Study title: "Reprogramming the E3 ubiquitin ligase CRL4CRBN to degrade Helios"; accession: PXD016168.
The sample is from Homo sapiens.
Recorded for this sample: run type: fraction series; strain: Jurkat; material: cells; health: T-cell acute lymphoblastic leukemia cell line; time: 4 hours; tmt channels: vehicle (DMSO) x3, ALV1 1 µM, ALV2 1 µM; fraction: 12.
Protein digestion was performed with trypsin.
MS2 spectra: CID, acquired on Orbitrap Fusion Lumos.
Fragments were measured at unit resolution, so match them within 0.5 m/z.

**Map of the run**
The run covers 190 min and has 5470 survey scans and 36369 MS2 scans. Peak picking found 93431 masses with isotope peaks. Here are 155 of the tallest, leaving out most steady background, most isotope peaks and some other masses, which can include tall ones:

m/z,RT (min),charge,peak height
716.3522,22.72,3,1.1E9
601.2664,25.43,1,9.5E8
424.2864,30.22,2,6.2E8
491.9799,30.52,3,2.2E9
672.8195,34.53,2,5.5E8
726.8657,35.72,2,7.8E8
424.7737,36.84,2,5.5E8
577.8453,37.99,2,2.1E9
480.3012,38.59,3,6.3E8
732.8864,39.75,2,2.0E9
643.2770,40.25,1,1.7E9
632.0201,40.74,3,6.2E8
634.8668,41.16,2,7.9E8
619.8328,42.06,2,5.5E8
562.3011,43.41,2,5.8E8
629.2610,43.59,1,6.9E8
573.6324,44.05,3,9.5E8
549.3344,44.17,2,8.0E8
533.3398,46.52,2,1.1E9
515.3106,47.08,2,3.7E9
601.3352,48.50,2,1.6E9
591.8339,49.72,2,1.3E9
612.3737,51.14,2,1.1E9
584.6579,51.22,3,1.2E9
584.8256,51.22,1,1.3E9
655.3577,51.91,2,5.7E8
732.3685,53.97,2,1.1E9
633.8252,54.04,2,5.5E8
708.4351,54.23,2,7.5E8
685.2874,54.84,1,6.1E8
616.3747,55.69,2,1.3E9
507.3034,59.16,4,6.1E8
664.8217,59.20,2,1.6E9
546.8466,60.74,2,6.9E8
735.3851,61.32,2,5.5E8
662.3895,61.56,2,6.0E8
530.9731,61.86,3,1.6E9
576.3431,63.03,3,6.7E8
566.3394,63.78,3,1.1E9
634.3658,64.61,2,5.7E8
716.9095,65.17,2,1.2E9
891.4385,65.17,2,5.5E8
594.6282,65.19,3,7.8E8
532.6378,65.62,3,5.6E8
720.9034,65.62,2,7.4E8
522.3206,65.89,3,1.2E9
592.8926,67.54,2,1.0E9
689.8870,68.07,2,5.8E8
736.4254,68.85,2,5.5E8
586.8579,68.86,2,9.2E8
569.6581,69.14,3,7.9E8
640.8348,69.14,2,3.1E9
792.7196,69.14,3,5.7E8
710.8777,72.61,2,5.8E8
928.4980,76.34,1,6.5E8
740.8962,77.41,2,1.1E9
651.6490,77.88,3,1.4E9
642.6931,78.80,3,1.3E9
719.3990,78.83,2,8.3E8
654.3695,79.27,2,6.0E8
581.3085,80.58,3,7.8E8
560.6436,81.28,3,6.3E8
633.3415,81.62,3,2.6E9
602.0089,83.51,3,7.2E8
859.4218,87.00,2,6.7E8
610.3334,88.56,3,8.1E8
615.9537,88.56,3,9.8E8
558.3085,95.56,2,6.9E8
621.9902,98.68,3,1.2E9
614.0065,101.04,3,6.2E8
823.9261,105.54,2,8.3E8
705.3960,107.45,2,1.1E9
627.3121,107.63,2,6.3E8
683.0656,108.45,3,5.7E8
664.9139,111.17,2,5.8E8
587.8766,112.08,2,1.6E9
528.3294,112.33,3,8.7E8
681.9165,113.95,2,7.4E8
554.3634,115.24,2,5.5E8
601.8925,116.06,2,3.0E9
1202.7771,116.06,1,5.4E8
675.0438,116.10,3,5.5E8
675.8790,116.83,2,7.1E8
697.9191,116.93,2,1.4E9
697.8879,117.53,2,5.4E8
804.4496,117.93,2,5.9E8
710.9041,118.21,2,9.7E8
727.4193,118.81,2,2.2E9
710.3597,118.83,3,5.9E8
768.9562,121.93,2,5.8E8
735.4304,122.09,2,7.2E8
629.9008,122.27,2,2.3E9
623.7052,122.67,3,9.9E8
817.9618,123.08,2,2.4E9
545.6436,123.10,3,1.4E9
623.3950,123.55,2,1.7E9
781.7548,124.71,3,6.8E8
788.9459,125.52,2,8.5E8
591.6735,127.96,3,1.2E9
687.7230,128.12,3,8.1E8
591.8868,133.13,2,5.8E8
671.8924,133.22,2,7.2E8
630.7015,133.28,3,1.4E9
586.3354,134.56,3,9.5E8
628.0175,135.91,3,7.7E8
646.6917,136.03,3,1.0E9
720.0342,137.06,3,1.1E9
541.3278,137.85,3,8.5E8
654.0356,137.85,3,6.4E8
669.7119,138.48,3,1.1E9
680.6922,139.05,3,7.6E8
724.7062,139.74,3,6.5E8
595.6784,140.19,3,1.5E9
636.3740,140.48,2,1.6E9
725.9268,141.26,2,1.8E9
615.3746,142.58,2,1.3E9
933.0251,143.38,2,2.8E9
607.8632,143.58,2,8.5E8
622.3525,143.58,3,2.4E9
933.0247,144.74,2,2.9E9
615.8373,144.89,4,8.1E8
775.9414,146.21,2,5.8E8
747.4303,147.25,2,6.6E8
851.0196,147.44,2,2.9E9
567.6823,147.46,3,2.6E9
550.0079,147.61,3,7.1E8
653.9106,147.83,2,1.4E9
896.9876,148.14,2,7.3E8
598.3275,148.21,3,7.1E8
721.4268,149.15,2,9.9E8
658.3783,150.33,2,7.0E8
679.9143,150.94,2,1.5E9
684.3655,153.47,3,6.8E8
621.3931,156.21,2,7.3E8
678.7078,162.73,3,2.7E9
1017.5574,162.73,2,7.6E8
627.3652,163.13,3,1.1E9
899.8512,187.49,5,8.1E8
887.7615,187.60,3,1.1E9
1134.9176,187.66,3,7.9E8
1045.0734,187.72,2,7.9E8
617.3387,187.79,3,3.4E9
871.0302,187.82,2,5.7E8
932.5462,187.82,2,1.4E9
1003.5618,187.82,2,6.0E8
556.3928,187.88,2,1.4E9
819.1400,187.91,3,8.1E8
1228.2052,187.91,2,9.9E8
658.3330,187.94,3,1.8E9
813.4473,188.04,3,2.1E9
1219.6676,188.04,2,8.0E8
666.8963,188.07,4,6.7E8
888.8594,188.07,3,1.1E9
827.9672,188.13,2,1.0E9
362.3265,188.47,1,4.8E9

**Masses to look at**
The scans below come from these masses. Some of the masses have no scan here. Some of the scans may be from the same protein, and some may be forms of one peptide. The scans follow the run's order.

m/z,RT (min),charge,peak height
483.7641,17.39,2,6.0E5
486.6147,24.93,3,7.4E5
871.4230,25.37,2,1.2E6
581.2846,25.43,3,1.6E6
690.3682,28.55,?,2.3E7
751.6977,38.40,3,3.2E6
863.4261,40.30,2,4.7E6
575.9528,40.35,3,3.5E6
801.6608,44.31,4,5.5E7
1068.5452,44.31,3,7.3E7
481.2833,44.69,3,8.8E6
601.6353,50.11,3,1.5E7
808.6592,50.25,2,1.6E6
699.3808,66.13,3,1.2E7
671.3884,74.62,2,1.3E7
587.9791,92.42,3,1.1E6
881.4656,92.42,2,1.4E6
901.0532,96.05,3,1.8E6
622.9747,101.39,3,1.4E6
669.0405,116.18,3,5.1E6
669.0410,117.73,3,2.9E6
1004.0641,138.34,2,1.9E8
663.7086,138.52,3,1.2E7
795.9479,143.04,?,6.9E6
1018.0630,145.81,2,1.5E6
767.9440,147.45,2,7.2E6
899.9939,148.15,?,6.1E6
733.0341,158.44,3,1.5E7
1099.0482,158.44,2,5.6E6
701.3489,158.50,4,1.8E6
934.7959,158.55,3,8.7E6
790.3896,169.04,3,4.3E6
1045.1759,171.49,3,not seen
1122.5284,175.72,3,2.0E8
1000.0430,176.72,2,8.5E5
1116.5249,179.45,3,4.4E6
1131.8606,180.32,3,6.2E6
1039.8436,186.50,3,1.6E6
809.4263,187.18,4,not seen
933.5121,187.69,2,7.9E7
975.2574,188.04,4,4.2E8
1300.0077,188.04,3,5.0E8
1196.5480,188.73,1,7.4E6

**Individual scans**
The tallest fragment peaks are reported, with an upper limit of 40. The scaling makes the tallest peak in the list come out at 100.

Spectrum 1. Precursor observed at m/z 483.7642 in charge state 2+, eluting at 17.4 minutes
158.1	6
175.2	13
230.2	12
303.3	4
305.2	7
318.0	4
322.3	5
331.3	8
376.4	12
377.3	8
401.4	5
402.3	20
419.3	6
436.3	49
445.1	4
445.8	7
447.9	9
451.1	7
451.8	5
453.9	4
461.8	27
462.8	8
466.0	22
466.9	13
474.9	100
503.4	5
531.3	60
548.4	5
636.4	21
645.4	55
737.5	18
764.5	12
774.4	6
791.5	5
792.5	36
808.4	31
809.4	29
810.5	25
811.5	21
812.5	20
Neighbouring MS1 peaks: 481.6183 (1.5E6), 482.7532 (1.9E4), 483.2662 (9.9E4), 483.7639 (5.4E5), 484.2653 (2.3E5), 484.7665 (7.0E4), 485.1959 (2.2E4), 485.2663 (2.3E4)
Top hit: no reliable match

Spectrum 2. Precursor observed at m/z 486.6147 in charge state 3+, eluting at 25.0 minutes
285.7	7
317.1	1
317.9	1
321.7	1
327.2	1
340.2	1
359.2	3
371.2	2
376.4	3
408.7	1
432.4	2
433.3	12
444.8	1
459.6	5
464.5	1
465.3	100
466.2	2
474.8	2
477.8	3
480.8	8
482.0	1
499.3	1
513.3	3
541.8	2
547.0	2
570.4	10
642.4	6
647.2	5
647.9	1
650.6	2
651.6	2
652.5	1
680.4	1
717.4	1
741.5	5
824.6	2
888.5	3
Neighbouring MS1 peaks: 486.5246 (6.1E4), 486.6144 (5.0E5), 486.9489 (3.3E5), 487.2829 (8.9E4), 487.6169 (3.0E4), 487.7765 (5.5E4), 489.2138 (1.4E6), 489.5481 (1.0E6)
Top hit: [TMT6plex]-LNANVM[Oxidation]HGK[TMT6plex]
Conf.: 99%
From: E3 ubiquitin-protein ligase UBR4 (UBR4, Q5T4S7)
Matched peaks: 465.3 (y6^2); 433.3 (y2); 570.4 (y3); 480.8 (p-18^3); 285.7 (y3^2); 642.4 (b4); 741.5 (b5); 888.5 (b6); 376.4 (y1); 513.3 (b7^2); 371.2 (b5^2); 717.4 (y4)

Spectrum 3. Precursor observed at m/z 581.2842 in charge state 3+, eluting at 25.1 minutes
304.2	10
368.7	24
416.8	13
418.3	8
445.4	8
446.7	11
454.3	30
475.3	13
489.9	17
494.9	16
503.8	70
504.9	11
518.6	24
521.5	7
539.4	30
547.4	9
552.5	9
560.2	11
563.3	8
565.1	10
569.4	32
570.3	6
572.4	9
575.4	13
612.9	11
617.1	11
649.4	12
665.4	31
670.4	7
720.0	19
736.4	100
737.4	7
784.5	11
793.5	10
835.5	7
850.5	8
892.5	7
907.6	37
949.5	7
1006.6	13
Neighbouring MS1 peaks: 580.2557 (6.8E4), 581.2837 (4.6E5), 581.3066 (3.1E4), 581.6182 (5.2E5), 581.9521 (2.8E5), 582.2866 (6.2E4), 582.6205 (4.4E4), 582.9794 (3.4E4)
Top hit: [TMT6plex]-QYQGSGGVAM[Oxidation]DVER
Conf.: 99%
From: Transmembrane protein 222 (TMEM222, Q9H0R3)
Matched peaks: 736.4 (y6); 503.8 (b8^2); 907.6 (b7); 665.4 (y5); 454.3 (b7^2); 539.4 (b9^2); 368.7 (y6^2); 720.0 (b12^2); 494.9 (b8-18^2); 475.3 (y9^2); 1006.6 (b8); 575.4 (p-18^3); 649.4 (b3); 446.7 (y8^2); 612.9 (b10^2); 784.5 (b13^2); 304.2 (y2); 793.5 (b5); 547.4 (y11^2); 418.3 (y7^2); 850.5 (b6); 445.4 (b7-18^2); 892.5 (y8); 737.4 (y6 iso1); 835.5 (y7); 949.5 (y9); 670.4 (b11^2); 521.5 (b2)

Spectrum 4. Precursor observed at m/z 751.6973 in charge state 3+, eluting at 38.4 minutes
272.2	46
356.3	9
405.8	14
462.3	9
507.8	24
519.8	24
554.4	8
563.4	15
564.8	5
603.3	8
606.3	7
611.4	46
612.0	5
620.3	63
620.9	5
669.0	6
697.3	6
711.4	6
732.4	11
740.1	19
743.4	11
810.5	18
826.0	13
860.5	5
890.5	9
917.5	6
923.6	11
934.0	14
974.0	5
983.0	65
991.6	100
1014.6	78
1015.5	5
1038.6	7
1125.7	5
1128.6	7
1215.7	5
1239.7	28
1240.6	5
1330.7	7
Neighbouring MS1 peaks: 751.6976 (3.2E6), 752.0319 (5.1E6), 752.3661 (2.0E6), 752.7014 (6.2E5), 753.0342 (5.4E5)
Top hit: [TMT6plex]-HC[Carbamidomethyl]IAVIDSNPGQEESDPR
Conf.: 99%
From: Sentrin-specific protease 6 (SENP6, Q9GZR1)
Matched peaks: 991.6 (b16^2); 1014.6 (y9); 620.3 (b9^2); 611.4 (b9-18^2); 272.2 (y2); 1239.7 (b9); 519.8 (b7^2); 507.8 (y9^2); 810.5 (b5); 563.4 (b8^2); 405.8 (b5^2); 934.0 (b15^2); 826.0 (b13^2); 923.6 (b6); 732.4 (y6); 890.5 (b14^2); 462.3 (b6^2); 356.3 (b4^2); 554.4 (b8-18^2); 603.3 (y5); 1128.6 (y10); 1038.6 (b7); 1330.7 (y12); 697.3 (b11^2); 669.0 (b10^2); 917.5 (y8); 711.4 (b4); 1015.5 (y9 iso1); 1240.6 (b9 iso1); 1215.7 (y11); 860.5 (y7); 1125.7 (b8); 564.8 (y10^2)

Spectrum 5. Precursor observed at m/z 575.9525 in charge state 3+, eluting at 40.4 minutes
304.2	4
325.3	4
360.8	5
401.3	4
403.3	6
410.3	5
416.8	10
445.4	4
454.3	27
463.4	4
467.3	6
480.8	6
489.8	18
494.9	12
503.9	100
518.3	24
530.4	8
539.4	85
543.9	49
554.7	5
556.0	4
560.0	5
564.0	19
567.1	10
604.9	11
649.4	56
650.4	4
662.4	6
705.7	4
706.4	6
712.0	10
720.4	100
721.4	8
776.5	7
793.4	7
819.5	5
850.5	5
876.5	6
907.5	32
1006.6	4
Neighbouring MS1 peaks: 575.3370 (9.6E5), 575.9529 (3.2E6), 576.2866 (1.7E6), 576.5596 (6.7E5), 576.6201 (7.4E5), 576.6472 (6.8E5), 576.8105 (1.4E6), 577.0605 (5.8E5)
Compared with scan 3, the neutral mass is about 16.00 Da lighter. Shared peaks include that scan's b5, b6, b7, b7^2, b8, b8^2 and y2. Moved by the same mass, divided by the ion's charge: scan 3's b10^2 to 604.9, b11^2 to 662.4, b12^2 to 712.0, y6 to 720.4, y6^2 to 360.8.
Top hit: [TMT6plex]-QYQGSGGVAMDVER
Conf.: 99%
From: Transmembrane protein 222 (TMEM222, Q9H0R3)
Matched peaks: 720.4 (y6); 503.9 (b8^2); 539.4 (y11^2 or b9^2); 649.4 (y5 or b3); 907.5 (b7); 454.3 (b7^2); 518.3 (y4); 494.9 (b8-18^2); 604.9 (b10^2); 712.0 (b12^2); 530.4 (b9-18^2 or y11-18^2); 721.4 (y6 iso1); 793.4 (b5); 876.5 (y8); 467.3 (y9^2); 706.4 (b4); 662.4 (b11^2); 403.3 (y3); 819.5 (y7); 360.8 (y6^2); 850.5 (b6); 410.3 (y7^2); 304.2 (y2); 1006.6 (b8); 401.3 (y7-18^2); 445.4 (b7-18^2)

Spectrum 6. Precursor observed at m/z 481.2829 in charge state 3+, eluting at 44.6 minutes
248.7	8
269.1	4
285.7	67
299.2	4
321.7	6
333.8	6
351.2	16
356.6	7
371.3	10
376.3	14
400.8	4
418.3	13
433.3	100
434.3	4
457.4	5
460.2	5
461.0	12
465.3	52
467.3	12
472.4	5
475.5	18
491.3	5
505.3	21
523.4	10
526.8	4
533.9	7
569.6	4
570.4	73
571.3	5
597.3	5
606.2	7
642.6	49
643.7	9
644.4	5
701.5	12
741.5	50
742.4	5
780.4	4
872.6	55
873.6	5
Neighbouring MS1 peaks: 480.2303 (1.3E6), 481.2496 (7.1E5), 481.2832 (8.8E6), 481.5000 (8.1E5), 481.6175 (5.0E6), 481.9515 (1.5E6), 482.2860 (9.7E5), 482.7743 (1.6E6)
Relative to scan 2, this peptide measures about 16.00 Da lighter. Shared peaks include that scan's b4, b5, b5^2, y1, y2, y3 and y3^2. Shifted by that mass, divided by the ion's charge: that scan's b6 to 872.6, b7^2 to 505.3, y4 to 701.5.
Top hit: [TMT6plex]-LNANVMHGK[TMT6plex]
Conf.: 99%
From: E3 ubiquitin-protein ligase UBR4 (UBR4, Q5T4S7)
Matched peaks: 433.3 (y2); 570.4 (y3); 285.7 (y3^2); 872.6 (b6); 741.5 (b5); 642.6 (b4); 505.3 (b7^2); 475.5 (p-18^3); 351.2 (y4^2); 376.3 (y1); 701.5 (y4); 371.3 (b5^2); 643.7 (b4 iso1); 533.9 (b8^2); 321.7 (b4^2); 873.6 (b6 iso1); 742.4 (b5 iso1); 571.3 (y3 iso1); 457.4 (b2); 400.8 (y5^2); 434.3 (y2 iso1)

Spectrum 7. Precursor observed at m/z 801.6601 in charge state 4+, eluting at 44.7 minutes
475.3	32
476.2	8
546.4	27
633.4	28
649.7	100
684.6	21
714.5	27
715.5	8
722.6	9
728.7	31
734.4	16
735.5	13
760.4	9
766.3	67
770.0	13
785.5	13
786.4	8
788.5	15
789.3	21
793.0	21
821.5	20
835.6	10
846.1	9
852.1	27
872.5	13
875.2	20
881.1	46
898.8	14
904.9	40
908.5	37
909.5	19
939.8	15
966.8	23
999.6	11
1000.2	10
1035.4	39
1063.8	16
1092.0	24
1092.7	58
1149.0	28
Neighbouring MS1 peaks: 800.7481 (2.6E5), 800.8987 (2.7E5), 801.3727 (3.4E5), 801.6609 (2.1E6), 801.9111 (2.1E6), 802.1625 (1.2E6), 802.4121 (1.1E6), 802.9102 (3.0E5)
Top hit: [TMT6plex]-VNEAAPEK[TMT6plex]PQDDSGTAGGISSTSASVNR
Conf.: 90%
From: E3 ubiquitin-protein ligase UBR4 (UBR4, Q5T4S7)
Matched peaks: 649.7 (b8^2); 1035.4 (b16^2); 908.5 (y9); 475.3 (y4); 1149.0 (b19^2); 633.4 (y6); 714.5 (b5); 546.4 (y5); 1092.0 (b18^2); 821.5 (y8); 909.5 (y9 iso1); 734.4 (y7); 1063.8 (b17^2); 999.6 (b15^2); 715.5 (b5 iso1); 476.2 (y4 iso1)

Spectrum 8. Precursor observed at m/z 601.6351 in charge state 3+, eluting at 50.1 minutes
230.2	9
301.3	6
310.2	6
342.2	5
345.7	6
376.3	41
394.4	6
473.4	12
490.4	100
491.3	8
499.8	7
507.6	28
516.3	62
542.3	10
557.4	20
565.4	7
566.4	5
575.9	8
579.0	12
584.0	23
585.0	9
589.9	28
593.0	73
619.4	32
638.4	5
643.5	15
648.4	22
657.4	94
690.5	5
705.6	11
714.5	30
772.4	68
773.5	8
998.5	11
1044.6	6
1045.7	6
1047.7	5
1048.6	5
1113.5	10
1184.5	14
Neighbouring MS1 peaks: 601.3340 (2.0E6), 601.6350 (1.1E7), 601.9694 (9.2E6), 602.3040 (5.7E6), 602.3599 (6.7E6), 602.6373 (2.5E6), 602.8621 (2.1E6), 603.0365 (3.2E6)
Top hit: LTWHAYPEDAENK[TMT6plex]
Conf.: 99%
From: Chromobox protein homolog 5 (CBX5, P45973)
Matched peaks: 490.4 (y2); 657.4 (b11^2); 593.0 (b10^2); 772.4 (b6); 516.3 (y7^2); 376.3 (y1); 619.4 (y3); 714.5 (b12^2); 507.6 (y7-18^2); 584.0 (b10-18^2); 648.4 (b11-18^2); 557.4 (b9^2); 1184.5 (b10); 473.4 (y2-17); 998.5 (b8); 705.6 (b12-18^2); 1113.5 (b9); 491.3 (y2 iso1); 773.5 (b6 iso1); 499.8 (b8^2); 310.2 (y3^2); 345.7 (y4^2); 690.5 (y4)

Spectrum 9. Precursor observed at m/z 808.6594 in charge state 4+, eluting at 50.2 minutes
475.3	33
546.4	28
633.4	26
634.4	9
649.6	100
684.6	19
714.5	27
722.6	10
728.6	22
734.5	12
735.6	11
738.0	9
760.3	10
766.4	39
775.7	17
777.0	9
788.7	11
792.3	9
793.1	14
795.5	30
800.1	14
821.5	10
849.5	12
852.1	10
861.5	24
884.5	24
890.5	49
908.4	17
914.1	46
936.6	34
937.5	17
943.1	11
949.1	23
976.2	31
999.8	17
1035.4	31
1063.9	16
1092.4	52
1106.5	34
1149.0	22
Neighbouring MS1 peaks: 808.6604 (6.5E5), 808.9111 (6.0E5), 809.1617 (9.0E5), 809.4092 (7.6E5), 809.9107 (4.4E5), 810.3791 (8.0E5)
Top hit: [TMT6plex]-VNEAAPEK[TMT6plex]PQDDSGTAGGISS[Formyl]TSASVNR
Conf.: 15%
Lower-ranked matches: [TMT6plex]-VNEAAPEK[TMT6plex]PQDDSGTAGGIS[Formyl]STSASVNR (confidence 10%)
Positional isomers that this scan does not fully resolve.
From: E3 ubiquitin-protein ligase UBR4 (UBR4, Q5T4S7), if the peptide is right
Matched peaks for the first candidate: 649.6 (b8^2); 1092.4 (b18^2); 936.6 (y9); 1106.5 (y11); 475.3 (y4); 1035.4 (b16^2); 546.4 (y5); 714.5 (b5); 633.4 (y6); 949.1 (b14^2); 1149.0 (b19^2); 999.8 (b15^2); 937.5 (y9 iso1); 1063.9 (b17^2); 734.5 (y7); 849.5 (y8); 634.4 (y6 iso1)

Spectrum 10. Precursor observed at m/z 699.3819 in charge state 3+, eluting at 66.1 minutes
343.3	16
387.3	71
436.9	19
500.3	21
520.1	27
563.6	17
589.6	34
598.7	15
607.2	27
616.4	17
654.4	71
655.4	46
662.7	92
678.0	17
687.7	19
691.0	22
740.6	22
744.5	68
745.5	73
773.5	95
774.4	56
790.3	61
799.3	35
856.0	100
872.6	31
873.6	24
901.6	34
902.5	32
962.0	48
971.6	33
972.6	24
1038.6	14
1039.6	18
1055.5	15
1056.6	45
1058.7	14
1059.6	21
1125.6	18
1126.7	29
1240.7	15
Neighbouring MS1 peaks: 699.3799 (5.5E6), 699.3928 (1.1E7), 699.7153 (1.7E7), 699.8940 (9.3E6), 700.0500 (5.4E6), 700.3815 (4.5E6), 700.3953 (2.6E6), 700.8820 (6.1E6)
Top hit: [TMT6plex]-SSQIGAVVSHQSSVIPDR
Conf.: 99%
From: Pyridoxine-5'-phosphate oxidase (PNPO, Q9NVS9)
Matched peaks: 856.0 (b15^2); 773.5 (y7 or b6); 662.7 (b11^2 or y12^2); 387.3 (y3); 799.3 (b14^2); 589.6 (b10-18^2); 901.6 (y8); 971.6 (b8); 872.6 (b7); 520.1 (y9^2); 972.6 (b8 iso1); 740.6 (b13-18^2); 500.3 (y4); 436.9 (b7^2); 1125.6 (y10); 563.6 (y10^2); 598.7 (b10^2); 1058.7 (b9); 1038.6 (y9)

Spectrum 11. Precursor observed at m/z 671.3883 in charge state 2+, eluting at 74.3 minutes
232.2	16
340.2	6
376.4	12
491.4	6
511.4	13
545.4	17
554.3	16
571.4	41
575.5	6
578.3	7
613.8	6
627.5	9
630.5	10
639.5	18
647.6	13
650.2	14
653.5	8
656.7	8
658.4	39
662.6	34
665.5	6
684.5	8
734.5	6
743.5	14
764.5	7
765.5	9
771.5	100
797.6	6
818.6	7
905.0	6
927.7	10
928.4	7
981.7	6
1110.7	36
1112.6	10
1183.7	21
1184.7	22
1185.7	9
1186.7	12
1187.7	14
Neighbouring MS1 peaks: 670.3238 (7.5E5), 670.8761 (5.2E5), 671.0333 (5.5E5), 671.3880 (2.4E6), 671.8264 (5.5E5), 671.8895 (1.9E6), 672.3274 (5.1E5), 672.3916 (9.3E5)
Top hit: [TMT6plex]-GGSNLIPLEGR
Conf.: 99%
From: Isoform 1 of Exocyst complex component 7 (EXOC7, Q9UPT5-1)
Matched peaks: 771.5 (b6); 571.4 (y5); 658.4 (b5); 1110.7 (b9); 662.6 (p-18^2); 545.4 (b4); 232.2 (y2); 554.3 (y5-17); 743.5 (a6); 630.5 (a5); 684.5 (y6); 797.6 (y7); 981.7 (b8)

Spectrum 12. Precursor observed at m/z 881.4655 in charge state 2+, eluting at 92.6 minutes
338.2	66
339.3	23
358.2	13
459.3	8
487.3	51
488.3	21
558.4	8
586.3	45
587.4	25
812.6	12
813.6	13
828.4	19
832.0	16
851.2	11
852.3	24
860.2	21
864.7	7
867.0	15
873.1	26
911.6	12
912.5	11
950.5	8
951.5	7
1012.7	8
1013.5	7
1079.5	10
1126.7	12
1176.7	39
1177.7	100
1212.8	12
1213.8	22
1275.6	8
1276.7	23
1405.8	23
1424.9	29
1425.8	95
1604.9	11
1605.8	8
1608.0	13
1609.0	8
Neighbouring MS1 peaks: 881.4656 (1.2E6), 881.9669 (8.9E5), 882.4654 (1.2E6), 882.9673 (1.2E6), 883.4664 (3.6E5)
Top hit: [TMT6plex]-QEVPEVTLSPDYR
Conf.: 99%
From: Puratrophin-1 (PLEKHG4, Q58EX7)
Matched peaks: 338.2 (y2); 487.3 (b2); 586.3 (b3); 1176.7 (y10); 1424.9 (b11); 488.3 (b2 iso1); 358.2 (b1); 911.6 (b6); 1212.8 (b9); 812.6 (b5); 1079.5 (y9); 459.3 (a2); 1012.7 (b7); 950.5 (y8); 1275.6 (y11); 558.4 (a3)

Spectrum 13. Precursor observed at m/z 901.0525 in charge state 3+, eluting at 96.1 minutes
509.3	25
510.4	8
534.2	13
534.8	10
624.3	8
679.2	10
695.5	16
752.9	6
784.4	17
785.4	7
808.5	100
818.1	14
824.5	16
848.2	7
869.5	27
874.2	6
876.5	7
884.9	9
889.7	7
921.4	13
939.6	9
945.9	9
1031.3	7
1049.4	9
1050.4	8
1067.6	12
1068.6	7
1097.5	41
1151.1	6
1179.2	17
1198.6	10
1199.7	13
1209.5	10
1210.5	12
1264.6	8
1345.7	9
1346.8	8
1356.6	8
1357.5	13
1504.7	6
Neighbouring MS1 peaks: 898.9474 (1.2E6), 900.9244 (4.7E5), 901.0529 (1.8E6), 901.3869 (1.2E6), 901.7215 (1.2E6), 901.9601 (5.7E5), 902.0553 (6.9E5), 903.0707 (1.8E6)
Top hit: [TMT6plex]-DGPPVENEMFFC[Carbamidomethyl]QHC[Carbamidomethyl]DYGNR
Conf.: 99%
From: Zinc finger protein 462 (ZNF462, Q96JM2)
Matched peaks: 509.3 (y4); 1179.2 (y19^2); 784.4 (y6); 695.5 (b5); 824.5 (b6); 818.1 (y12^2 or b12-18^2); 921.4 (y7); 1067.6 (b8); 1209.5 (y9); 679.2 (y10^2); 939.6 (y14^2); 1049.4 (y8); 1345.7 (b10); 1346.8 (b10 iso1); 1356.6 (y10); 510.4 (y4 iso1); 624.3 (y5); 1050.4 (y8 iso1); 785.4 (y6 iso1); 1068.6 (b8 iso1)

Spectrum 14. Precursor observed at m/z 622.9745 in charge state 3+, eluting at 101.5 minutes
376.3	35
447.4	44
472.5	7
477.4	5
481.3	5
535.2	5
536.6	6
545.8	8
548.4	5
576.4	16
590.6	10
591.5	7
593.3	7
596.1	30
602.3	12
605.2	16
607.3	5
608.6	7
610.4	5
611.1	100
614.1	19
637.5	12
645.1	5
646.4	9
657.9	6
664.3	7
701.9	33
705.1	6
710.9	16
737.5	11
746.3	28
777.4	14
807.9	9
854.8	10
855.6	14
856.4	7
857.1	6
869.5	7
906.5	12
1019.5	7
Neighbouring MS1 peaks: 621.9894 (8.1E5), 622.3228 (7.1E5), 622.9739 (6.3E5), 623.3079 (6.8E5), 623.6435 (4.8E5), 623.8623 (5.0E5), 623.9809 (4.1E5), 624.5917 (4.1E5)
Top hit: M[Oxidation]SGGWELELNGTEAK[TMT6plex]
Conf.: 98%
From: Complement component 1 Q subcomponent-binding protein, mitochondrial (C1QBP, Q07021)
Matched peaks: 447.4 (y2); 376.3 (y1); 701.9 (b13-18^2); 596.1 (b11^2); 746.3 (b14^2); 576.4 (y3); 710.9 (b13^2); 777.4 (b7); 637.5 (b12-18^2); 906.5 (b8); 602.3 (y9^2); 737.5 (b14-18^2); 646.4 (b12^2); 545.8 (y8^2); 664.3 (b6); 1019.5 (b9); 472.5 (y7-18^2); 657.9 (y10-18^2); 535.2 (b5); 481.3 (y7^2)

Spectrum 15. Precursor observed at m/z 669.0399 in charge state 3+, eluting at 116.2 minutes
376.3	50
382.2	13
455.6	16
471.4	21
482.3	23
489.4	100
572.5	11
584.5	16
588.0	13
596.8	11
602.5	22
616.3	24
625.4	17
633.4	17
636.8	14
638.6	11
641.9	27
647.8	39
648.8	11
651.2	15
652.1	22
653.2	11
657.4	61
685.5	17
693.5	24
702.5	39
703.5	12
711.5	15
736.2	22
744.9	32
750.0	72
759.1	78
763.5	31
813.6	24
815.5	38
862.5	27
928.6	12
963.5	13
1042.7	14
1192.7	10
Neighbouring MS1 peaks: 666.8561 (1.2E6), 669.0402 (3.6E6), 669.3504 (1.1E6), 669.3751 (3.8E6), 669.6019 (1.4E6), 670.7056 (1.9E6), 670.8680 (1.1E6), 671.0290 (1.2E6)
Top hit: [TMT6plex]-DASLM[Oxidation]VTNDGAT[Dehydrated]ILK[TMT6plex]
Conf.: 70%
From: T-complex protein 1 subunit beta (CCT2, P78371), if the peptide is right
Matched peaks: 489.4 (y2); 759.1 (b13^2); 750.0 (b13-18^2); 376.3 (y1); 702.5 (b12^2); 815.5 (b14^2); 763.5 (b5); 862.5 (b6); 616.3 (b4 or b10-18^2); 813.6 (y6); 693.5 (b12-18^2); 482.3 (b7^2); 602.5 (y3); 652.1 (b11-18^2); 471.4 (y2-18); 625.4 (b10^2); 685.5 (y4); 584.5 (y3-18); 1042.7 (y8); 963.5 (b7); 588.0 (b9-18^2); 928.6 (y7); 572.5 (y9^2); 596.8 (b9^2); 1192.7 (b9)

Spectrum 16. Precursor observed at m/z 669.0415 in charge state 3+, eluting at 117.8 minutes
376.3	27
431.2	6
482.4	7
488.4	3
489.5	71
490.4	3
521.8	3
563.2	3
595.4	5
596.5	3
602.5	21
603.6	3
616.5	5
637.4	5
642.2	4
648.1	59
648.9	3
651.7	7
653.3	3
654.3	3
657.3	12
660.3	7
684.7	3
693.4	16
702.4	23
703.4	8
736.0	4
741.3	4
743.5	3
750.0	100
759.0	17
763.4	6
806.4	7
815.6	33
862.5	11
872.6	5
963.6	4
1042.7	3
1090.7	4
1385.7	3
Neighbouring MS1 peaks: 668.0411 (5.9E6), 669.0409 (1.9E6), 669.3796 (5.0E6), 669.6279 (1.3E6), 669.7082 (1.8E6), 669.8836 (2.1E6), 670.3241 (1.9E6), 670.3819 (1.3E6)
Top hit: [TMT6plex]-DASLM[Oxidation]VTND[Dehydrated]GATILK[TMT6plex]
Conf.: 80%
From: T-complex protein 1 subunit beta (CCT2, P78371), if the peptide is right
Matched peaks: 750.0 (b13-18^2); 489.5 (y2); 815.6 (b14^2); 376.3 (y1); 702.4 (b12^2); 602.5 (y3); 759.0 (b13^2); 693.4 (b12-18^2); 862.5 (b6); 482.4 (b7^2); 763.4 (b5); 963.6 (b7); 521.8 (y8^2); 603.6 (y3 iso1); 490.4 (y2 iso1); 1042.7 (y8); 1385.7 (b12-18)

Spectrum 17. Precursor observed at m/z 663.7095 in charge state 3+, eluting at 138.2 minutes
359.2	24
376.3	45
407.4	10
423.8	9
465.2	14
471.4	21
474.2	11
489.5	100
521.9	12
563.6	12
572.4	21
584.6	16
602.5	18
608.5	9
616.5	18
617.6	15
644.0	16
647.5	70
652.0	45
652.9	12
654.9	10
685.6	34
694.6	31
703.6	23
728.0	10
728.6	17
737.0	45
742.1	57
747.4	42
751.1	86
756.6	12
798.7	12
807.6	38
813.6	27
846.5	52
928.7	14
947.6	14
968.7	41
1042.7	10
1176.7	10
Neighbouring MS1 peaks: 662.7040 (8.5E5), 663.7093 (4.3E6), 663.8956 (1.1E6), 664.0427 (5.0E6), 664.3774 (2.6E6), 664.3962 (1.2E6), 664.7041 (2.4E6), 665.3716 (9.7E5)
Top hit: [TMT6plex]-DASLMVTNDGAT[Dehydrated]ILK[TMT6plex]
Conf.: 75%
Lower-ranked matches: [TMT6plex]-DASLMVTND[Dehydrated]GATILK[TMT6plex] (confidence 5%)
Positional isomers that this scan does not fully resolve.
From: T-complex protein 1 subunit beta (CCT2, P78371), if the peptide is right
Matched peaks for the first candidate: 489.5 (y2); 751.1 (b13^2); 742.1 (b13-18^2); 846.5 (b6); 376.3 (y1); 747.4 (b5); 807.6 (b14^2); 685.6 (y4); 694.6 (b12^2); 813.6 (y6); 471.4 (y2-18); 572.4 (y9^2); 616.5 (b4); 602.5 (y3); 584.6 (y3-18); 644.0 (b11-18^2); 928.7 (y7); 947.6 (b7); 798.7 (b14-18^2); 521.9 (y8^2); 563.6 (y9-18^2); 756.6 (y5); 474.2 (b7^2); 1176.7 (b9); 407.4 (y6^2); 1042.7 (y8); 608.5 (b10-18^2); 423.8 (b6^2)

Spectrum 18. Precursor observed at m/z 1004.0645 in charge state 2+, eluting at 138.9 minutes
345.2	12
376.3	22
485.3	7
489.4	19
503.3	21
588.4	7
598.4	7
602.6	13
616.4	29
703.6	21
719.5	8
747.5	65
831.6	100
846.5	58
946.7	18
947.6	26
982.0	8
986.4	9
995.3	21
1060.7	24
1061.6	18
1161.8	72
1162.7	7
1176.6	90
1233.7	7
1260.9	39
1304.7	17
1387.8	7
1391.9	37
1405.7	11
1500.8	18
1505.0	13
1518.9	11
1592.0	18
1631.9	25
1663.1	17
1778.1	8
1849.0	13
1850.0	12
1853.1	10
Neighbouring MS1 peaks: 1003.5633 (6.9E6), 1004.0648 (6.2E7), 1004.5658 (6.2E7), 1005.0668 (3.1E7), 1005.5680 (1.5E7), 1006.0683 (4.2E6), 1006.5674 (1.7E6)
Top hit: [TMT6plex]-DASLMVTNDGATILK[TMT6plex]
Conf.: 99%
From: T-complex protein 1 subunit beta (CCT2, P78371)
Matched peaks: 831.6 (y6); 1176.6 (b9); 1161.8 (y9); 747.5 (b5); 846.5 (b6); 1260.9 (y10); 1391.9 (y11); 616.4 (b4); 947.6 (b7); 1631.9 (b14); 1060.7 (y8); 376.3 (y1); 995.3 (p-18^2); 703.6 (y4); 503.3 (b3); 489.4 (y2); 1061.6 (b8); 946.7 (y7); 1500.8 (b13-18); 1592.0 (y13); 1663.1 (y14); 1304.7 (b11); 1505.0 (y12); 602.6 (y3); 345.2 (b1); 1405.7 (b12); 1518.9 (b13); 719.5 (a5); 485.3 (b3-18); 598.4 (b4-18); 1162.7 (y9 iso1); 1387.8 (b12-18); 588.4 (a4); 1233.7 (b10)

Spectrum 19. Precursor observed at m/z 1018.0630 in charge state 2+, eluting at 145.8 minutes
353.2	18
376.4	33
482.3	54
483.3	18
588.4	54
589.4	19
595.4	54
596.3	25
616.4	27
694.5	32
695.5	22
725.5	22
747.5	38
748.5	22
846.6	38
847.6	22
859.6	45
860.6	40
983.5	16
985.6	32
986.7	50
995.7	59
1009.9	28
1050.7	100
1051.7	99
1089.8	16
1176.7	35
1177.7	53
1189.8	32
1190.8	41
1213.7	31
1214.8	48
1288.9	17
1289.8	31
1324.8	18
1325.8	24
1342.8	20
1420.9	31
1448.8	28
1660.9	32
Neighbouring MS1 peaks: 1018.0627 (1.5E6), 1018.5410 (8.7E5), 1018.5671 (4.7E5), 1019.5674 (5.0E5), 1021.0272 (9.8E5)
Top hit: [TMT6plex]-DASLMVTNDGAT[Formyl]ILK[TMT6plex]
Conf.: 35%
From: T-complex protein 1 subunit beta (CCT2, P78371), if the peptide is right
Matched peaks: 595.4 (y9^2); 588.4 (a4); 859.6 (y6); 846.6 (b6); 747.5 (b5); 1176.7 (b9); 376.4 (y1); 1189.8 (y9); 1009.9 (p-17^2); 616.4 (b4); 847.6 (b6 iso1); 748.5 (b5 iso1); 1288.9 (y10)

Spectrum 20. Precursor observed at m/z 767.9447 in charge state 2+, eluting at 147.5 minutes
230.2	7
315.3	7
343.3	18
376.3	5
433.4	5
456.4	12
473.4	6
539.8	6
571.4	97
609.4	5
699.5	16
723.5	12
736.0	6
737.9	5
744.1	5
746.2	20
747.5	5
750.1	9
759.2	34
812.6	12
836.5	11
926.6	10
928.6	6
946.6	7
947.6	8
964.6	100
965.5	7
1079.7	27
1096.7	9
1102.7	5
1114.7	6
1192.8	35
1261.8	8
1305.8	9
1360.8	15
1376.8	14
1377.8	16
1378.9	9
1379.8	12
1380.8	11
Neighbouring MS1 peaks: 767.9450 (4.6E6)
Top hit: [TMT6plex]-LLDQINSTFVR
Conf.: 99%
From: E3 ubiquitin-protein ligase UBR4 (UBR4, Q5T4S7)
Matched peaks: 964.6 (y8); 571.4 (b3); 1192.8 (y10); 759.2 (p-18^2); 1079.7 (y9); 343.3 (b1); 699.5 (b4); 1360.8 (b10); 812.6 (b5); 456.4 (b2); 723.5 (y6); 836.5 (y7); 926.6 (b6); 1096.7 (b8-18); 947.6 (y8-17); 1261.8 (b9); 946.6 (y8-18); 965.5 (y8 iso1); 315.3 (a1); 1114.7 (b8); 609.4 (y5)

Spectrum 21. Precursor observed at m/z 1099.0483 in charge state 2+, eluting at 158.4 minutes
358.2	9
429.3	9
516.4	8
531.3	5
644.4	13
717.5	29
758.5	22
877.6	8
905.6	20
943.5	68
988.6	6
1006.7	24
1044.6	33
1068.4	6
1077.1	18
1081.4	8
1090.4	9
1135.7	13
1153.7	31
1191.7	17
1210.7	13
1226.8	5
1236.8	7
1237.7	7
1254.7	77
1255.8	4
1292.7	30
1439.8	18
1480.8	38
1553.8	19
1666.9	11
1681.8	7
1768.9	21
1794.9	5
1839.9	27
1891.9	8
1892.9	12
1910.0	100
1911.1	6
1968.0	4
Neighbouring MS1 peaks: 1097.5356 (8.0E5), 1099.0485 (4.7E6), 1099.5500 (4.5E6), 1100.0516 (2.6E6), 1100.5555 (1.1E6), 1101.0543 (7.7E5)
Top hit: [TMT6plex]-QASQNFTFTPEWGADLR
Conf.: 99%
From: Asparaginyl-tRNA synthetase (NARS2, Q96I59)
Matched peaks: 1910.0 (b15); 1254.7 (b9); 943.5 (y8); 1480.8 (b11); 1044.6 (y9); 1153.7 (b8); 1292.7 (y11); 717.5 (y6); 1839.9 (y16); 1006.7 (b7); 758.5 (b5); 1768.9 (y15); 905.6 (b6); 1553.8 (y13); 1439.8 (y12); 1191.7 (y10); 1135.7 (b8-18); 644.4 (b4); 1892.9 (b15-17); 1666.9 (b12); 429.3 (b2); 358.2 (b1); 1090.4 (p-18^2); 516.4 (b3); 1891.9 (b15-18); 877.6 (a6); 1681.8 (y14); 1236.8 (b9-18); 1911.1 (b15 iso1); 988.6 (b7-18); 1226.8 (a9); 531.3 (y5); 1794.9 (b14); 1255.8 (b9 iso1)

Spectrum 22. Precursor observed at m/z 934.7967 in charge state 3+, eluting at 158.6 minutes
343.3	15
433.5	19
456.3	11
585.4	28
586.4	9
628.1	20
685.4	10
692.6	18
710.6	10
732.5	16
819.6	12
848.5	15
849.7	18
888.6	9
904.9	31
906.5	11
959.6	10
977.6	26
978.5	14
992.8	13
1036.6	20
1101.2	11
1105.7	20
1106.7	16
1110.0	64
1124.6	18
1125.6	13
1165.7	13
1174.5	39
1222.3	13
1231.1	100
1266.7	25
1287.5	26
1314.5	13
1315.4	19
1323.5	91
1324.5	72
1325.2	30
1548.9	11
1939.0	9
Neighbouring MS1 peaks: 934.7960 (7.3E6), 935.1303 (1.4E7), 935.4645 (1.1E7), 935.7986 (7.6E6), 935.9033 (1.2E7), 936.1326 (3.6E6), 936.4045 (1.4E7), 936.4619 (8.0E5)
Top hit: [TMT6plex]-LLEFSSAQGQEELFEYC[Carbamidomethyl]NRPR
Conf.: 99%
From: NADPH-dependent diflavin oxidoreductase 1 (NDOR1, Q9UHB4)
Matched peaks: 1174.5 (y19^2); 904.9 (b14^2); 585.4 (b3); 977.6 (b7); 628.1 (y9^2); 1105.7 (b8); 433.5 (y6^2); 1124.6 (y8-17); 692.6 (y10^2); 849.7 (y13^2); 732.5 (b4); 1106.7 (b8 iso1); 343.3 (b1); 848.5 (y6-17); 978.5 (b7 iso1); 1314.5 (b20^2); 1125.6 (y8-17 iso1); 992.8 (y16^2); 819.6 (b5); 456.3 (b2); 906.5 (b6); 1548.9 (b12); 710.6 (b11^2); 959.6 (b7-18); 586.4 (b3 iso1); 888.6 (b6-18)

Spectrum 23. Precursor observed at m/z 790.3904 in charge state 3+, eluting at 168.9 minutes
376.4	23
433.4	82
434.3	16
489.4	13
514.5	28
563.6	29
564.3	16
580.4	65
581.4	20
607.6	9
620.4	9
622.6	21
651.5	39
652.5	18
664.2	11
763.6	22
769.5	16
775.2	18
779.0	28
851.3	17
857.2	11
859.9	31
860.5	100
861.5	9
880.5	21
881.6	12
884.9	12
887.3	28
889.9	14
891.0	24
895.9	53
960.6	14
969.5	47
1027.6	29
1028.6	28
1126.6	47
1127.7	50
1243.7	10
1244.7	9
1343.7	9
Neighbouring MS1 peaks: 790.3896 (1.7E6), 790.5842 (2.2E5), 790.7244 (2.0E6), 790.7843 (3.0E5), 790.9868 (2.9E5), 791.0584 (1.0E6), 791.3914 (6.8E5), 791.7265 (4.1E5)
Top hit: [TMT6plex]-DFAGPYFVSEDNM[Oxidation]AFGK[TMT6plex]
Conf.: 99%
From: Transmembrane protein 222 (TMEM222, Q9H0R3)
Matched peaks: 433.4 (y2); 580.4 (y3); 895.9 (b14^2); 1126.6 (b8); 651.5 (y4); 859.9 (b13^2); 1027.6 (y7 or b7); 514.5 (y7^2 or b7^2); 376.4 (y1); 622.6 (y9^2); 880.5 (b6); 581.4 (y3 iso1); 652.5 (y4 iso1); 434.3 (y2 iso1); 881.6 (b6 iso1); 1243.7 (y9); 620.4 (b4); 607.6 (b9^2); 1244.7 (y9 iso1)

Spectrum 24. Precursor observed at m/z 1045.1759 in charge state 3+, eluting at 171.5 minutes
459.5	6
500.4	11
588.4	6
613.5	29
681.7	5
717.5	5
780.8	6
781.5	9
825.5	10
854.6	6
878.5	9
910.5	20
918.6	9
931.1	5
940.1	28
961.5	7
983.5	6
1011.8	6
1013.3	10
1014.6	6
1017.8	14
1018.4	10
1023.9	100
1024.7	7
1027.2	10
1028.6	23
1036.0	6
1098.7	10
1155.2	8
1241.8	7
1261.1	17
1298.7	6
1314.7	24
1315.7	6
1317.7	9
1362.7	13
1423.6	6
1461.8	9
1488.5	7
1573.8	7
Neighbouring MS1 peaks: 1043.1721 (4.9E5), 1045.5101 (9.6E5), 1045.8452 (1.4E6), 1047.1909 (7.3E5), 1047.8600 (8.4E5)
Top hit: [TMT6plex]-NGVLPDC[Carbamidomethyl]LTDGSDVVSDLEHEEM[Oxidation]K[TMT6plex]
Conf.: 90%
From: Cilia- and flagella-associated protein 36 (CFAP36, Q96G28)
Matched peaks: 613.5 (b4); 1314.7 (b10); 910.5 (y14^2); 1261.1 (y20^2); 1362.7 (y9); 500.4 (b3); 825.5 (b6); 1098.7 (b8); 1018.4 (y16^2); 781.5 (y4); 1317.7 (y21^2); 918.6 (y5); 1461.8 (y10); 1155.2 (y18^2); 1573.8 (b13); 1241.8 (b21^2); 588.4 (y13^3); 1315.7 (b10 iso1); 931.1 (y23^3)

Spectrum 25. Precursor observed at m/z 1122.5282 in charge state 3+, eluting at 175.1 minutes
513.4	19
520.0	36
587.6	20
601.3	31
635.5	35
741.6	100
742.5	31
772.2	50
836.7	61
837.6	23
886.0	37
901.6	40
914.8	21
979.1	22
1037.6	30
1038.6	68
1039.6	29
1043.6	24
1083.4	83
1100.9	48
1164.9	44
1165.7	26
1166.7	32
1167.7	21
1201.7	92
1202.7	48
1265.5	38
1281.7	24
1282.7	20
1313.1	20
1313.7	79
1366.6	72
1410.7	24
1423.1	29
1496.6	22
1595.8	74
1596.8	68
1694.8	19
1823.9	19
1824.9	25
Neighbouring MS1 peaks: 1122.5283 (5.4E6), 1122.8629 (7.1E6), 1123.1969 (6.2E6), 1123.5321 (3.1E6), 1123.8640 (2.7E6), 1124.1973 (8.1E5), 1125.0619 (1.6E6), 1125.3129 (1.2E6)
Top hit: [TMT6plex]-ALVLDC[Carbamidomethyl]HYPEDEVGQEDEAESDIFSIR
Conf.: 99%
From: Complement component 1 Q subcomponent-binding protein, mitochondrial (C1QBP, Q07021)
Matched peaks: 741.6 (b5); 1201.7 (b8); 1083.4 (y19^2); 1595.8 (y14); 1366.6 (b22^2); 1596.8 (y14 iso1); 1038.6 (b7); 836.7 (b12^2); 772.2 (b11^2); 1202.7 (b8 iso1); 1100.9 (b17^2); 1164.9 (y20^2 or b18^2); 901.6 (b6); 1265.5 (b20^2); 886.0 (b13^2); 520.0 (b7^2); 635.5 (y5); 1166.7 (y10); 742.5 (b5 iso1); 601.3 (b8^2); 1037.6 (y9); 1423.1 (b23^2); 1039.6 (b7 iso1); 1824.9 (y16 iso1); 1281.7 (y11); 1410.7 (y12); 1496.6 (b24^2); 914.8 (b14^2); 1167.7 (y10 iso1); 1313.1 (y22^2); 1282.7 (y11 iso1); 513.4 (b3); 1694.8 (y15); 1823.9 (y16)

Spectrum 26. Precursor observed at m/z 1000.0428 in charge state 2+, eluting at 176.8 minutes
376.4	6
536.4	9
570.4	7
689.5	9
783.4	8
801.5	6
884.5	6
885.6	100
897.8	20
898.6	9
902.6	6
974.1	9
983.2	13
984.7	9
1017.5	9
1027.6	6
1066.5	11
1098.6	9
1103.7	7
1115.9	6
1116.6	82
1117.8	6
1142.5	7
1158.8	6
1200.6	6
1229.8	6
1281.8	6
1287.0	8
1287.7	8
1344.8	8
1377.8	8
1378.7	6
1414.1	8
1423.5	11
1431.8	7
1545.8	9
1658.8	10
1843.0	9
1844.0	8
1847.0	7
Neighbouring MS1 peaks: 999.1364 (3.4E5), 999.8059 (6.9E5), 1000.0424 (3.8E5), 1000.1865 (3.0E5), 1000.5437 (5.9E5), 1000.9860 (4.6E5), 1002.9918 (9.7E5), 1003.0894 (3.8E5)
Top hit: [TMT6plex]-LLNSGGAMEFTIC[Carbamidomethyl]K[TMT6plex]
Conf.: 80%
From: Caspase recruitment domain-containing protein 11 (CARD11, Q9BXL7), if the peptide is right
Matched peaks: 897.8 (y5); 536.4 (y2); 570.4 (b3); 376.4 (y1)

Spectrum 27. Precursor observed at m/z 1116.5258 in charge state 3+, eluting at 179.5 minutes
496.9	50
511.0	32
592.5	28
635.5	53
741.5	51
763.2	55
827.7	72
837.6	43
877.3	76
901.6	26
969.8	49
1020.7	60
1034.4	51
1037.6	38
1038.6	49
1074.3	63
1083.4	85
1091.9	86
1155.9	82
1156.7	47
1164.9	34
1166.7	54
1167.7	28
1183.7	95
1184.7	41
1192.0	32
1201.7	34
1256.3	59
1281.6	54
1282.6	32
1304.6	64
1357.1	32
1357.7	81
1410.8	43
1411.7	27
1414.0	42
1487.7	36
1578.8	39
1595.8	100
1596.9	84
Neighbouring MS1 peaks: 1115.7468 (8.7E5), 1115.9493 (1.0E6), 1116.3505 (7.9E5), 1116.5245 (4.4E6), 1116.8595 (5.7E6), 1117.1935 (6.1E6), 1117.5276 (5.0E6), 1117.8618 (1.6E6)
Compared with scan 25, this peptide measures about 18.01 Da lighter. Shared peaks include that scan's b7, b8, y5, y9, y10, y11, y12 and y14. Shifted by that mass, divided by the ion's charge: scan 25's b11^2 to 763.2, b12^2 to 827.7, b13^2 to 877.3, b17^2 to 1091.9, b20^2 to 1256.3.
Top hit: [TMT6plex]-ALVLDC[Carbamidomethyl]HYPED[Dehydrated]EVGQEDEAESDIFSIR
Conf.: 60%
Lower-ranked matches: [TMT6plex]-ALVLDC[Carbamidomethyl]HYPE[Dehydrated]DEVGQEDEAESDIFSIR (confidence 15%); [TMT6plex]-ALVLDC[Carbamidomethyl]HYPEDE[Dehydrated]VGQEDEAESDIFSIR (confidence 5%)
Positional isomers that this scan does not fully resolve.
From: Complement component 1 Q subcomponent-binding protein, mitochondrial (C1QBP, Q07021)
Matched peaks for the first candidate: 1595.8 (y14); 1091.9 (b17^2); 1596.9 (y14 iso1); 1155.9 (y20^2); 877.3 (b13^2); 827.7 (b12^2); 1074.3 (y19^2); 1256.3 (b20^2); 763.2 (b11^2); 1166.7 (y10); 1281.6 (y11); 635.5 (y5); 741.5 (b5); 1034.4 (b16^2); 969.8 (b15^2); 1038.6 (b7); 1410.8 (y12); 837.6 (y7); 1414.0 (b23^2); 1037.6 (y9); 1201.7 (b8); 1357.1 (b22^2); 1282.6 (y11 iso1); 1192.0 (b19^2); 592.5 (b8-18^2); 1167.7 (y10 iso1); 1411.7 (y12 iso1); 901.6 (b6)

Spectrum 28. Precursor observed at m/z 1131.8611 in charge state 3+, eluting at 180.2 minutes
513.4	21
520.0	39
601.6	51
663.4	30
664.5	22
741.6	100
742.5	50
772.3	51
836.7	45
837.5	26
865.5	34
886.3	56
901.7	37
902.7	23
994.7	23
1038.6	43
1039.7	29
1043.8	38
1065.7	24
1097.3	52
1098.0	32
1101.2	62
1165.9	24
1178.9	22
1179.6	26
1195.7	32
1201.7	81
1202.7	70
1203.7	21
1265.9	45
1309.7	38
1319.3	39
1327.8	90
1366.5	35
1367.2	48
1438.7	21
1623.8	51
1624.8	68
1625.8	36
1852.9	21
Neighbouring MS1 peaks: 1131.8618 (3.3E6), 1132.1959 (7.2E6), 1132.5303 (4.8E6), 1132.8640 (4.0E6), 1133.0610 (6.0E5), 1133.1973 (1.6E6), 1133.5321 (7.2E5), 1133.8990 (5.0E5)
Compared with scan 25, the neutral mass is about 28.00 Da heavier. Shared peaks include scan 25's b7, b7^2, b8, b8^2, b11^2, b12^2, b13^2 and b22^2. Shifted by that mass: scan 25's y5 to 663.4, y9 to 1065.7, y11 to 1309.7, y12 to 1438.7, y14 to 1623.8.
Top hit: [TMT6plex]-ALVLDC[Carbamidomethyl]HYPEDEVGQEDEAESDIFS[Formyl]IR
Conf.: 80%
From: Complement component 1 Q subcomponent-binding protein, mitochondrial (C1QBP, Q07021), if the peptide is right
Matched peaks: 741.6 (b5); 1201.7 (b8); 1202.7 (b8 iso1); 886.3 (b13^2); 1097.3 (y19^2); 772.3 (b11^2); 601.6 (b8^2); 1623.8 (y14); 742.5 (b5 iso1); 836.7 (b12^2); 1038.6 (b7); 520.0 (b7^2); 1309.7 (y11); 901.7 (b6); 1366.5 (b22^2); 865.5 (y7); 663.4 (y5); 1039.7 (b7 iso1); 1065.7 (y9); 902.7 (b6 iso1); 994.7 (y8); 1178.9 (y20^2); 513.4 (b3); 1438.7 (y12)

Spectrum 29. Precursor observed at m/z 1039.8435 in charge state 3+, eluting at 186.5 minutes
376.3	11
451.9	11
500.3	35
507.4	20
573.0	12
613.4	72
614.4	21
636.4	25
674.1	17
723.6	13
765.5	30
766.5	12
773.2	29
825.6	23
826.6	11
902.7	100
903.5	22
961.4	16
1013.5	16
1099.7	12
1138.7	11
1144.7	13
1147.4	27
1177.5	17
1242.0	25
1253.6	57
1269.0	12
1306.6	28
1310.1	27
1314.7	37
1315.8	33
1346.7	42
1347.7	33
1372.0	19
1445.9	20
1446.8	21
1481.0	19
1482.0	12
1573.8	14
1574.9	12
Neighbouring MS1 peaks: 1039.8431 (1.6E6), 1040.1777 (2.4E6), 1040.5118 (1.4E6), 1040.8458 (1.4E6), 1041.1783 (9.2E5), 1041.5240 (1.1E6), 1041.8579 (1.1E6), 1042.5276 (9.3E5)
Against scan 24, the neutral mass is about 16.00 Da lighter. Recurring here: that scan's b3, b4, b6, b10, b13 and b21^2. Moved by the same mass, divided by the ion's charge: scan 24's y4 to 765.5, y9 to 1346.7, y10 to 1445.9, y14^2 to 902.7, y18^2 to 1147.4.
Top hit: [TMT6plex]-NGVLPDC[Carbamidomethyl]LTDGSDVVSDLEHEEMK[TMT6plex]
Conf.: 99%
From: Cilia- and flagella-associated protein 36 (CFAP36, Q96G28)
Matched peaks: 902.7 (y14^2); 613.4 (b4); 1253.6 (y20^2); 1346.7 (y9); 1314.7 (b10); 500.3 (b3); 1347.7 (y9 iso1); 1315.8 (b10 iso1); 765.5 (y4); 773.2 (y11^2); 1306.6 (b22^2); 1310.1 (y21^2); 1147.4 (y18^2); 636.4 (y3); 1242.0 (b21^2); 825.6 (b6); 1446.8 (y10 iso1); 614.4 (b4 iso1); 1445.9 (y10); 507.4 (y2); 1372.0 (b23^2); 674.1 (y9^2 or y16^3); 1177.5 (b20^2); 1573.8 (b13); 723.6 (y10^2); 1144.7 (y7); 766.5 (y4 iso1); 573.0 (y7^2); 1574.9 (b13 iso1); 1099.7 (b19-18^2); 376.3 (y1); 826.6 (b6 iso1); 451.9 (y5^2)

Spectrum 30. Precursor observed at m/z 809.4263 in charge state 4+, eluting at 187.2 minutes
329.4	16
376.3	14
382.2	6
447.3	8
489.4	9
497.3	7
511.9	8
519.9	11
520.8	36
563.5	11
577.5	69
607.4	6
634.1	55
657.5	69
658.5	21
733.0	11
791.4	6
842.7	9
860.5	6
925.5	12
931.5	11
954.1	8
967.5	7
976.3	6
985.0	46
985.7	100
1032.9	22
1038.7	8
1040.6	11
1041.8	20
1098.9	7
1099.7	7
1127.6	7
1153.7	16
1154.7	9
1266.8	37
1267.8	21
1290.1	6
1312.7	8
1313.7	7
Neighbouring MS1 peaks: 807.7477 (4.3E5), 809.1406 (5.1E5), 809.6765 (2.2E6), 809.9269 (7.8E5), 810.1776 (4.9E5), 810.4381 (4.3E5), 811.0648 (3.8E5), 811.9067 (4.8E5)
Top hit: [TMT6plex]-TEFTQGM[Oxidation]ILPTMNGESVDPVGQPALK[TMT6plex]
Conf.: 90%
From: Activator of 90 kDa heat shock protein ATPase homolog 1 (AHSA1, O95433)
Matched peaks: 657.5 (y4); 577.5 (y9^2 or b8^2); 634.1 (b9^2); 985.0 (y17^2); 1266.8 (b9); 520.8 (b7^2); 1267.8 (b9 iso1); 658.5 (y4 iso1); 1041.8 (y18^2 or b17^2); 1153.7 (b8 or y9); 329.4 (y4^2); 376.3 (y1); 733.0 (b11^2); 519.9 (y8^2); 1040.6 (b7); 489.4 (y2); 842.7 (y6); 447.3 (b6^2); 1038.7 (y8); 976.3 (y17-18^2); 607.4 (b3)

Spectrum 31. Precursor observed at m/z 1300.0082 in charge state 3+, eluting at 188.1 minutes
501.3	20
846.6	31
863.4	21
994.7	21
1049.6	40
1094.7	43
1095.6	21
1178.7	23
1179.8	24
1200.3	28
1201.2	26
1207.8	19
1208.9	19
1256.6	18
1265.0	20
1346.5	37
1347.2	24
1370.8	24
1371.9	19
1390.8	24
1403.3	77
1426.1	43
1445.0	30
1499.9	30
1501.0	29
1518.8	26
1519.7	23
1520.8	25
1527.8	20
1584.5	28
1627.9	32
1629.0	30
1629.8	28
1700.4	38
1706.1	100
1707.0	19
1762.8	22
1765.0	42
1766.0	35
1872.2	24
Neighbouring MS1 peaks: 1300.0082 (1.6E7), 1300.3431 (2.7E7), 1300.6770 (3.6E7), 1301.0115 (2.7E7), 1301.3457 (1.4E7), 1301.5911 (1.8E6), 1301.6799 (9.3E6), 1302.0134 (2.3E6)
Top hit: [TMT6plex]-GVDNTFADELVELSTALEHQEYITFLEDLK[TMT6plex]
Conf.: 90%
From: Complement component 1 Q subcomponent-binding protein, mitochondrial (C1QBP, Q07021)
Matched peaks: 1094.7 (y7); 1765.0 (y12); 1049.6 (b8); 1346.5 (b22^2); 1766.0 (y12 iso1); 1627.9 (y11); 846.6 (y5); 1499.9 (y10); 1629.0 (y11 iso1); 1501.0 (y10 iso1); 1200.3 (b20^2); 1390.8 (b11); 1370.8 (y9); 1178.7 (b9); 863.4 (b6); 1095.6 (y7 iso1); 501.3 (b3); 1265.0 (b21^2); 1207.8 (y8); 1371.9 (y9 iso1)

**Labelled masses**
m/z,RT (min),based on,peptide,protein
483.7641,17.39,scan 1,no label,-
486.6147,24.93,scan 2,[TMT6plex]-LNANVM[Oxidation]HGK[TMT6plex],UBR4
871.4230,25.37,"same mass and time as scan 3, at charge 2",[TMT6plex]-QYQGSGGVAM[Oxidation]DVER,TMEM222
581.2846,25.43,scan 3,[TMT6plex]-QYQGSGGVAM[Oxidation]DVER,TMEM222
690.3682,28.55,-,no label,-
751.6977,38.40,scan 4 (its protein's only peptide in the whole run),[TMT6plex]-HC[Carbamidomethyl]IAVIDSNPGQEESDPR,SENP6 (rests on one peptide)
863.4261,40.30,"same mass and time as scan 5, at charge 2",[TMT6plex]-QYQGSGGVAMDVER,TMEM222
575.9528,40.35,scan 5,[TMT6plex]-QYQGSGGVAMDVER,TMEM222
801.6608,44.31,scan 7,[TMT6plex]-VNEAAPEK[TMT6plex]PQDDSGTAGGISSTSASVNR,UBR4
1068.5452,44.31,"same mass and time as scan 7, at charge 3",[TMT6plex]-VNEAAPEK[TMT6plex]PQDDSGTAGGISSTSASVNR,UBR4
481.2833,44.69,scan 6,[TMT6plex]-LNANVMHGK[TMT6plex],UBR4
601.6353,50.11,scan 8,LTWHAYPEDAENK[TMT6plex],CBX5
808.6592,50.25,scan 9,[TMT6plex]-VNEAAPEK[TMT6plex]PQDDSGTAGGISS[Formyl]TSASVNR (only a guess),"UBR4, if the peptide is right"
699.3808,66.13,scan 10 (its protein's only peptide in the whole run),[TMT6plex]-SSQIGAVVSHQSSVIPDR,PNPO (rests on one peptide)
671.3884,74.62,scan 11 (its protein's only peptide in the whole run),[TMT6plex]-GGSNLIPLEGR,EXOC7 (rests on one peptide)
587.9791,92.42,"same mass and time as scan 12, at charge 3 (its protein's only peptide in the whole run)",[TMT6plex]-QEVPEVTLSPDYR,PLEKHG4 (rests on one peptide)
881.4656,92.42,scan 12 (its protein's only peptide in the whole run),[TMT6plex]-QEVPEVTLSPDYR,PLEKHG4 (rests on one peptide)
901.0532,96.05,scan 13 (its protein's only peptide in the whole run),[TMT6plex]-DGPPVENEMFFC[Carbamidomethyl]QHC[Carbamidomethyl]DYGNR,ZNF462 (rests on one peptide)
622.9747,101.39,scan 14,M[Oxidation]SGGWELELNGTEAK[TMT6plex],C1QBP
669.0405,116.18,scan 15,[TMT6plex]-DASLM[Oxidation]VTNDGAT[Dehydrated]ILK[TMT6plex] (uncertain),"CCT2, if the peptide is right"
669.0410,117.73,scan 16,[TMT6plex]-DASLM[Oxidation]VTND[Dehydrated]GATILK[TMT6plex] (uncertain),"CCT2, if the peptide is right"
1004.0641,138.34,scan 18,[TMT6plex]-DASLMVTNDGATILK[TMT6plex],CCT2
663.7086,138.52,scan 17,[TMT6plex]-DASLMVTNDGAT[Dehydrated]ILK[TMT6plex] (uncertain),"CCT2, if the peptide is right"
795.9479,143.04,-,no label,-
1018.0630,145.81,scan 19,[TMT6plex]-DASLMVTNDGAT[Formyl]ILK[TMT6plex] (only a guess),"CCT2, if the peptide is right"
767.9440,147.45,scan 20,[TMT6plex]-LLDQINSTFVR,UBR4
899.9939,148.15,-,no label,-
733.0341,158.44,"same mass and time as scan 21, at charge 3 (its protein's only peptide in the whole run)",[TMT6plex]-QASQNFTFTPEWGADLR,NARS2 (rests on one peptide)
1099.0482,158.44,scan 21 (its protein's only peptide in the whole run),[TMT6plex]-QASQNFTFTPEWGADLR,NARS2 (rests on one peptide)
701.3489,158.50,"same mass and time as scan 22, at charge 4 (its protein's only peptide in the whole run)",[TMT6plex]-LLEFSSAQGQEELFEYC[Carbamidomethyl]NRPR,NDOR1 (rests on one peptide)
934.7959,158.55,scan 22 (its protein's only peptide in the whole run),[TMT6plex]-LLEFSSAQGQEELFEYC[Carbamidomethyl]NRPR,NDOR1 (rests on one peptide)
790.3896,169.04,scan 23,[TMT6plex]-DFAGPYFVSEDNM[Oxidation]AFGK[TMT6plex],TMEM222
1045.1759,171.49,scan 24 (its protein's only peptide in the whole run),[TMT6plex]-NGVLPDC[Carbamidomethyl]LTDGSDVVSDLEHEEM[Oxidation]K[TMT6plex],CFAP36 (rests on one peptide)
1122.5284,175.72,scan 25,[TMT6plex]-ALVLDC[Carbamidomethyl]HYPEDEVGQEDEAESDIFSIR,C1QBP
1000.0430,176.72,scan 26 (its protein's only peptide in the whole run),[TMT6plex]-LLNSGGAMEFTIC[Carbamidomethyl]K[TMT6plex] (uncertain),"CARD11, if the peptide is right (rests on one peptide)"
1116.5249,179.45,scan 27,[TMT6plex]-ALVLDC[Carbamidomethyl]HYPED[Dehydrated]EVGQEDEAESDIFSIR (site uncertain),C1QBP
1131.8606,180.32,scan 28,[TMT6plex]-ALVLDC[Carbamidomethyl]HYPEDEVGQEDEAESDIFS[Formyl]IR (uncertain),"C1QBP, if the peptide is right"
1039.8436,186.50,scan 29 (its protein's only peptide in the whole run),[TMT6plex]-NGVLPDC[Carbamidomethyl]LTDGSDVVSDLEHEEMK[TMT6plex],CFAP36 (rests on one peptide)
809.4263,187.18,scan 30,[TMT6plex]-TEFTQGM[Oxidation]ILPTMNGESVDPVGQPALK[TMT6plex],AHSA1
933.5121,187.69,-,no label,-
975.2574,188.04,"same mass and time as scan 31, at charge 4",[TMT6plex]-GVDNTFADELVELSTALEHQEYITFLEDLK[TMT6plex],C1QBP
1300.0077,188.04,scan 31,[TMT6plex]-GVDNTFADELVELSTALEHQEYITFLEDLK[TMT6plex],C1QBP
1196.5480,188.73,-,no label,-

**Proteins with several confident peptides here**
- Scans 2, 6, 7 and 20: 3 peptides of E3 ubiquitin-protein ligase UBR4 (UBR4, Q5T4S7). These scans cover residues 1580-1588, 3767-3794 and 4597-4607 of its 5183 residues. Scan 9 may belong here too.
- Scans 3, 5 and 23: 2 peptides of Transmembrane protein 222 (TMEM222, Q9H0R3). These scans cover residues 36-49 and 85-101 of its 208 residues.
- Scans 14, 25, 27 and 31: 3 peptides of Complement component 1 Q subcomponent-binding protein, mitochondrial (C1QBP, Q07021). These scans cover residues 105-119, 181-207 and 247-276 of its 282 residues. Scan 28 may belong here too.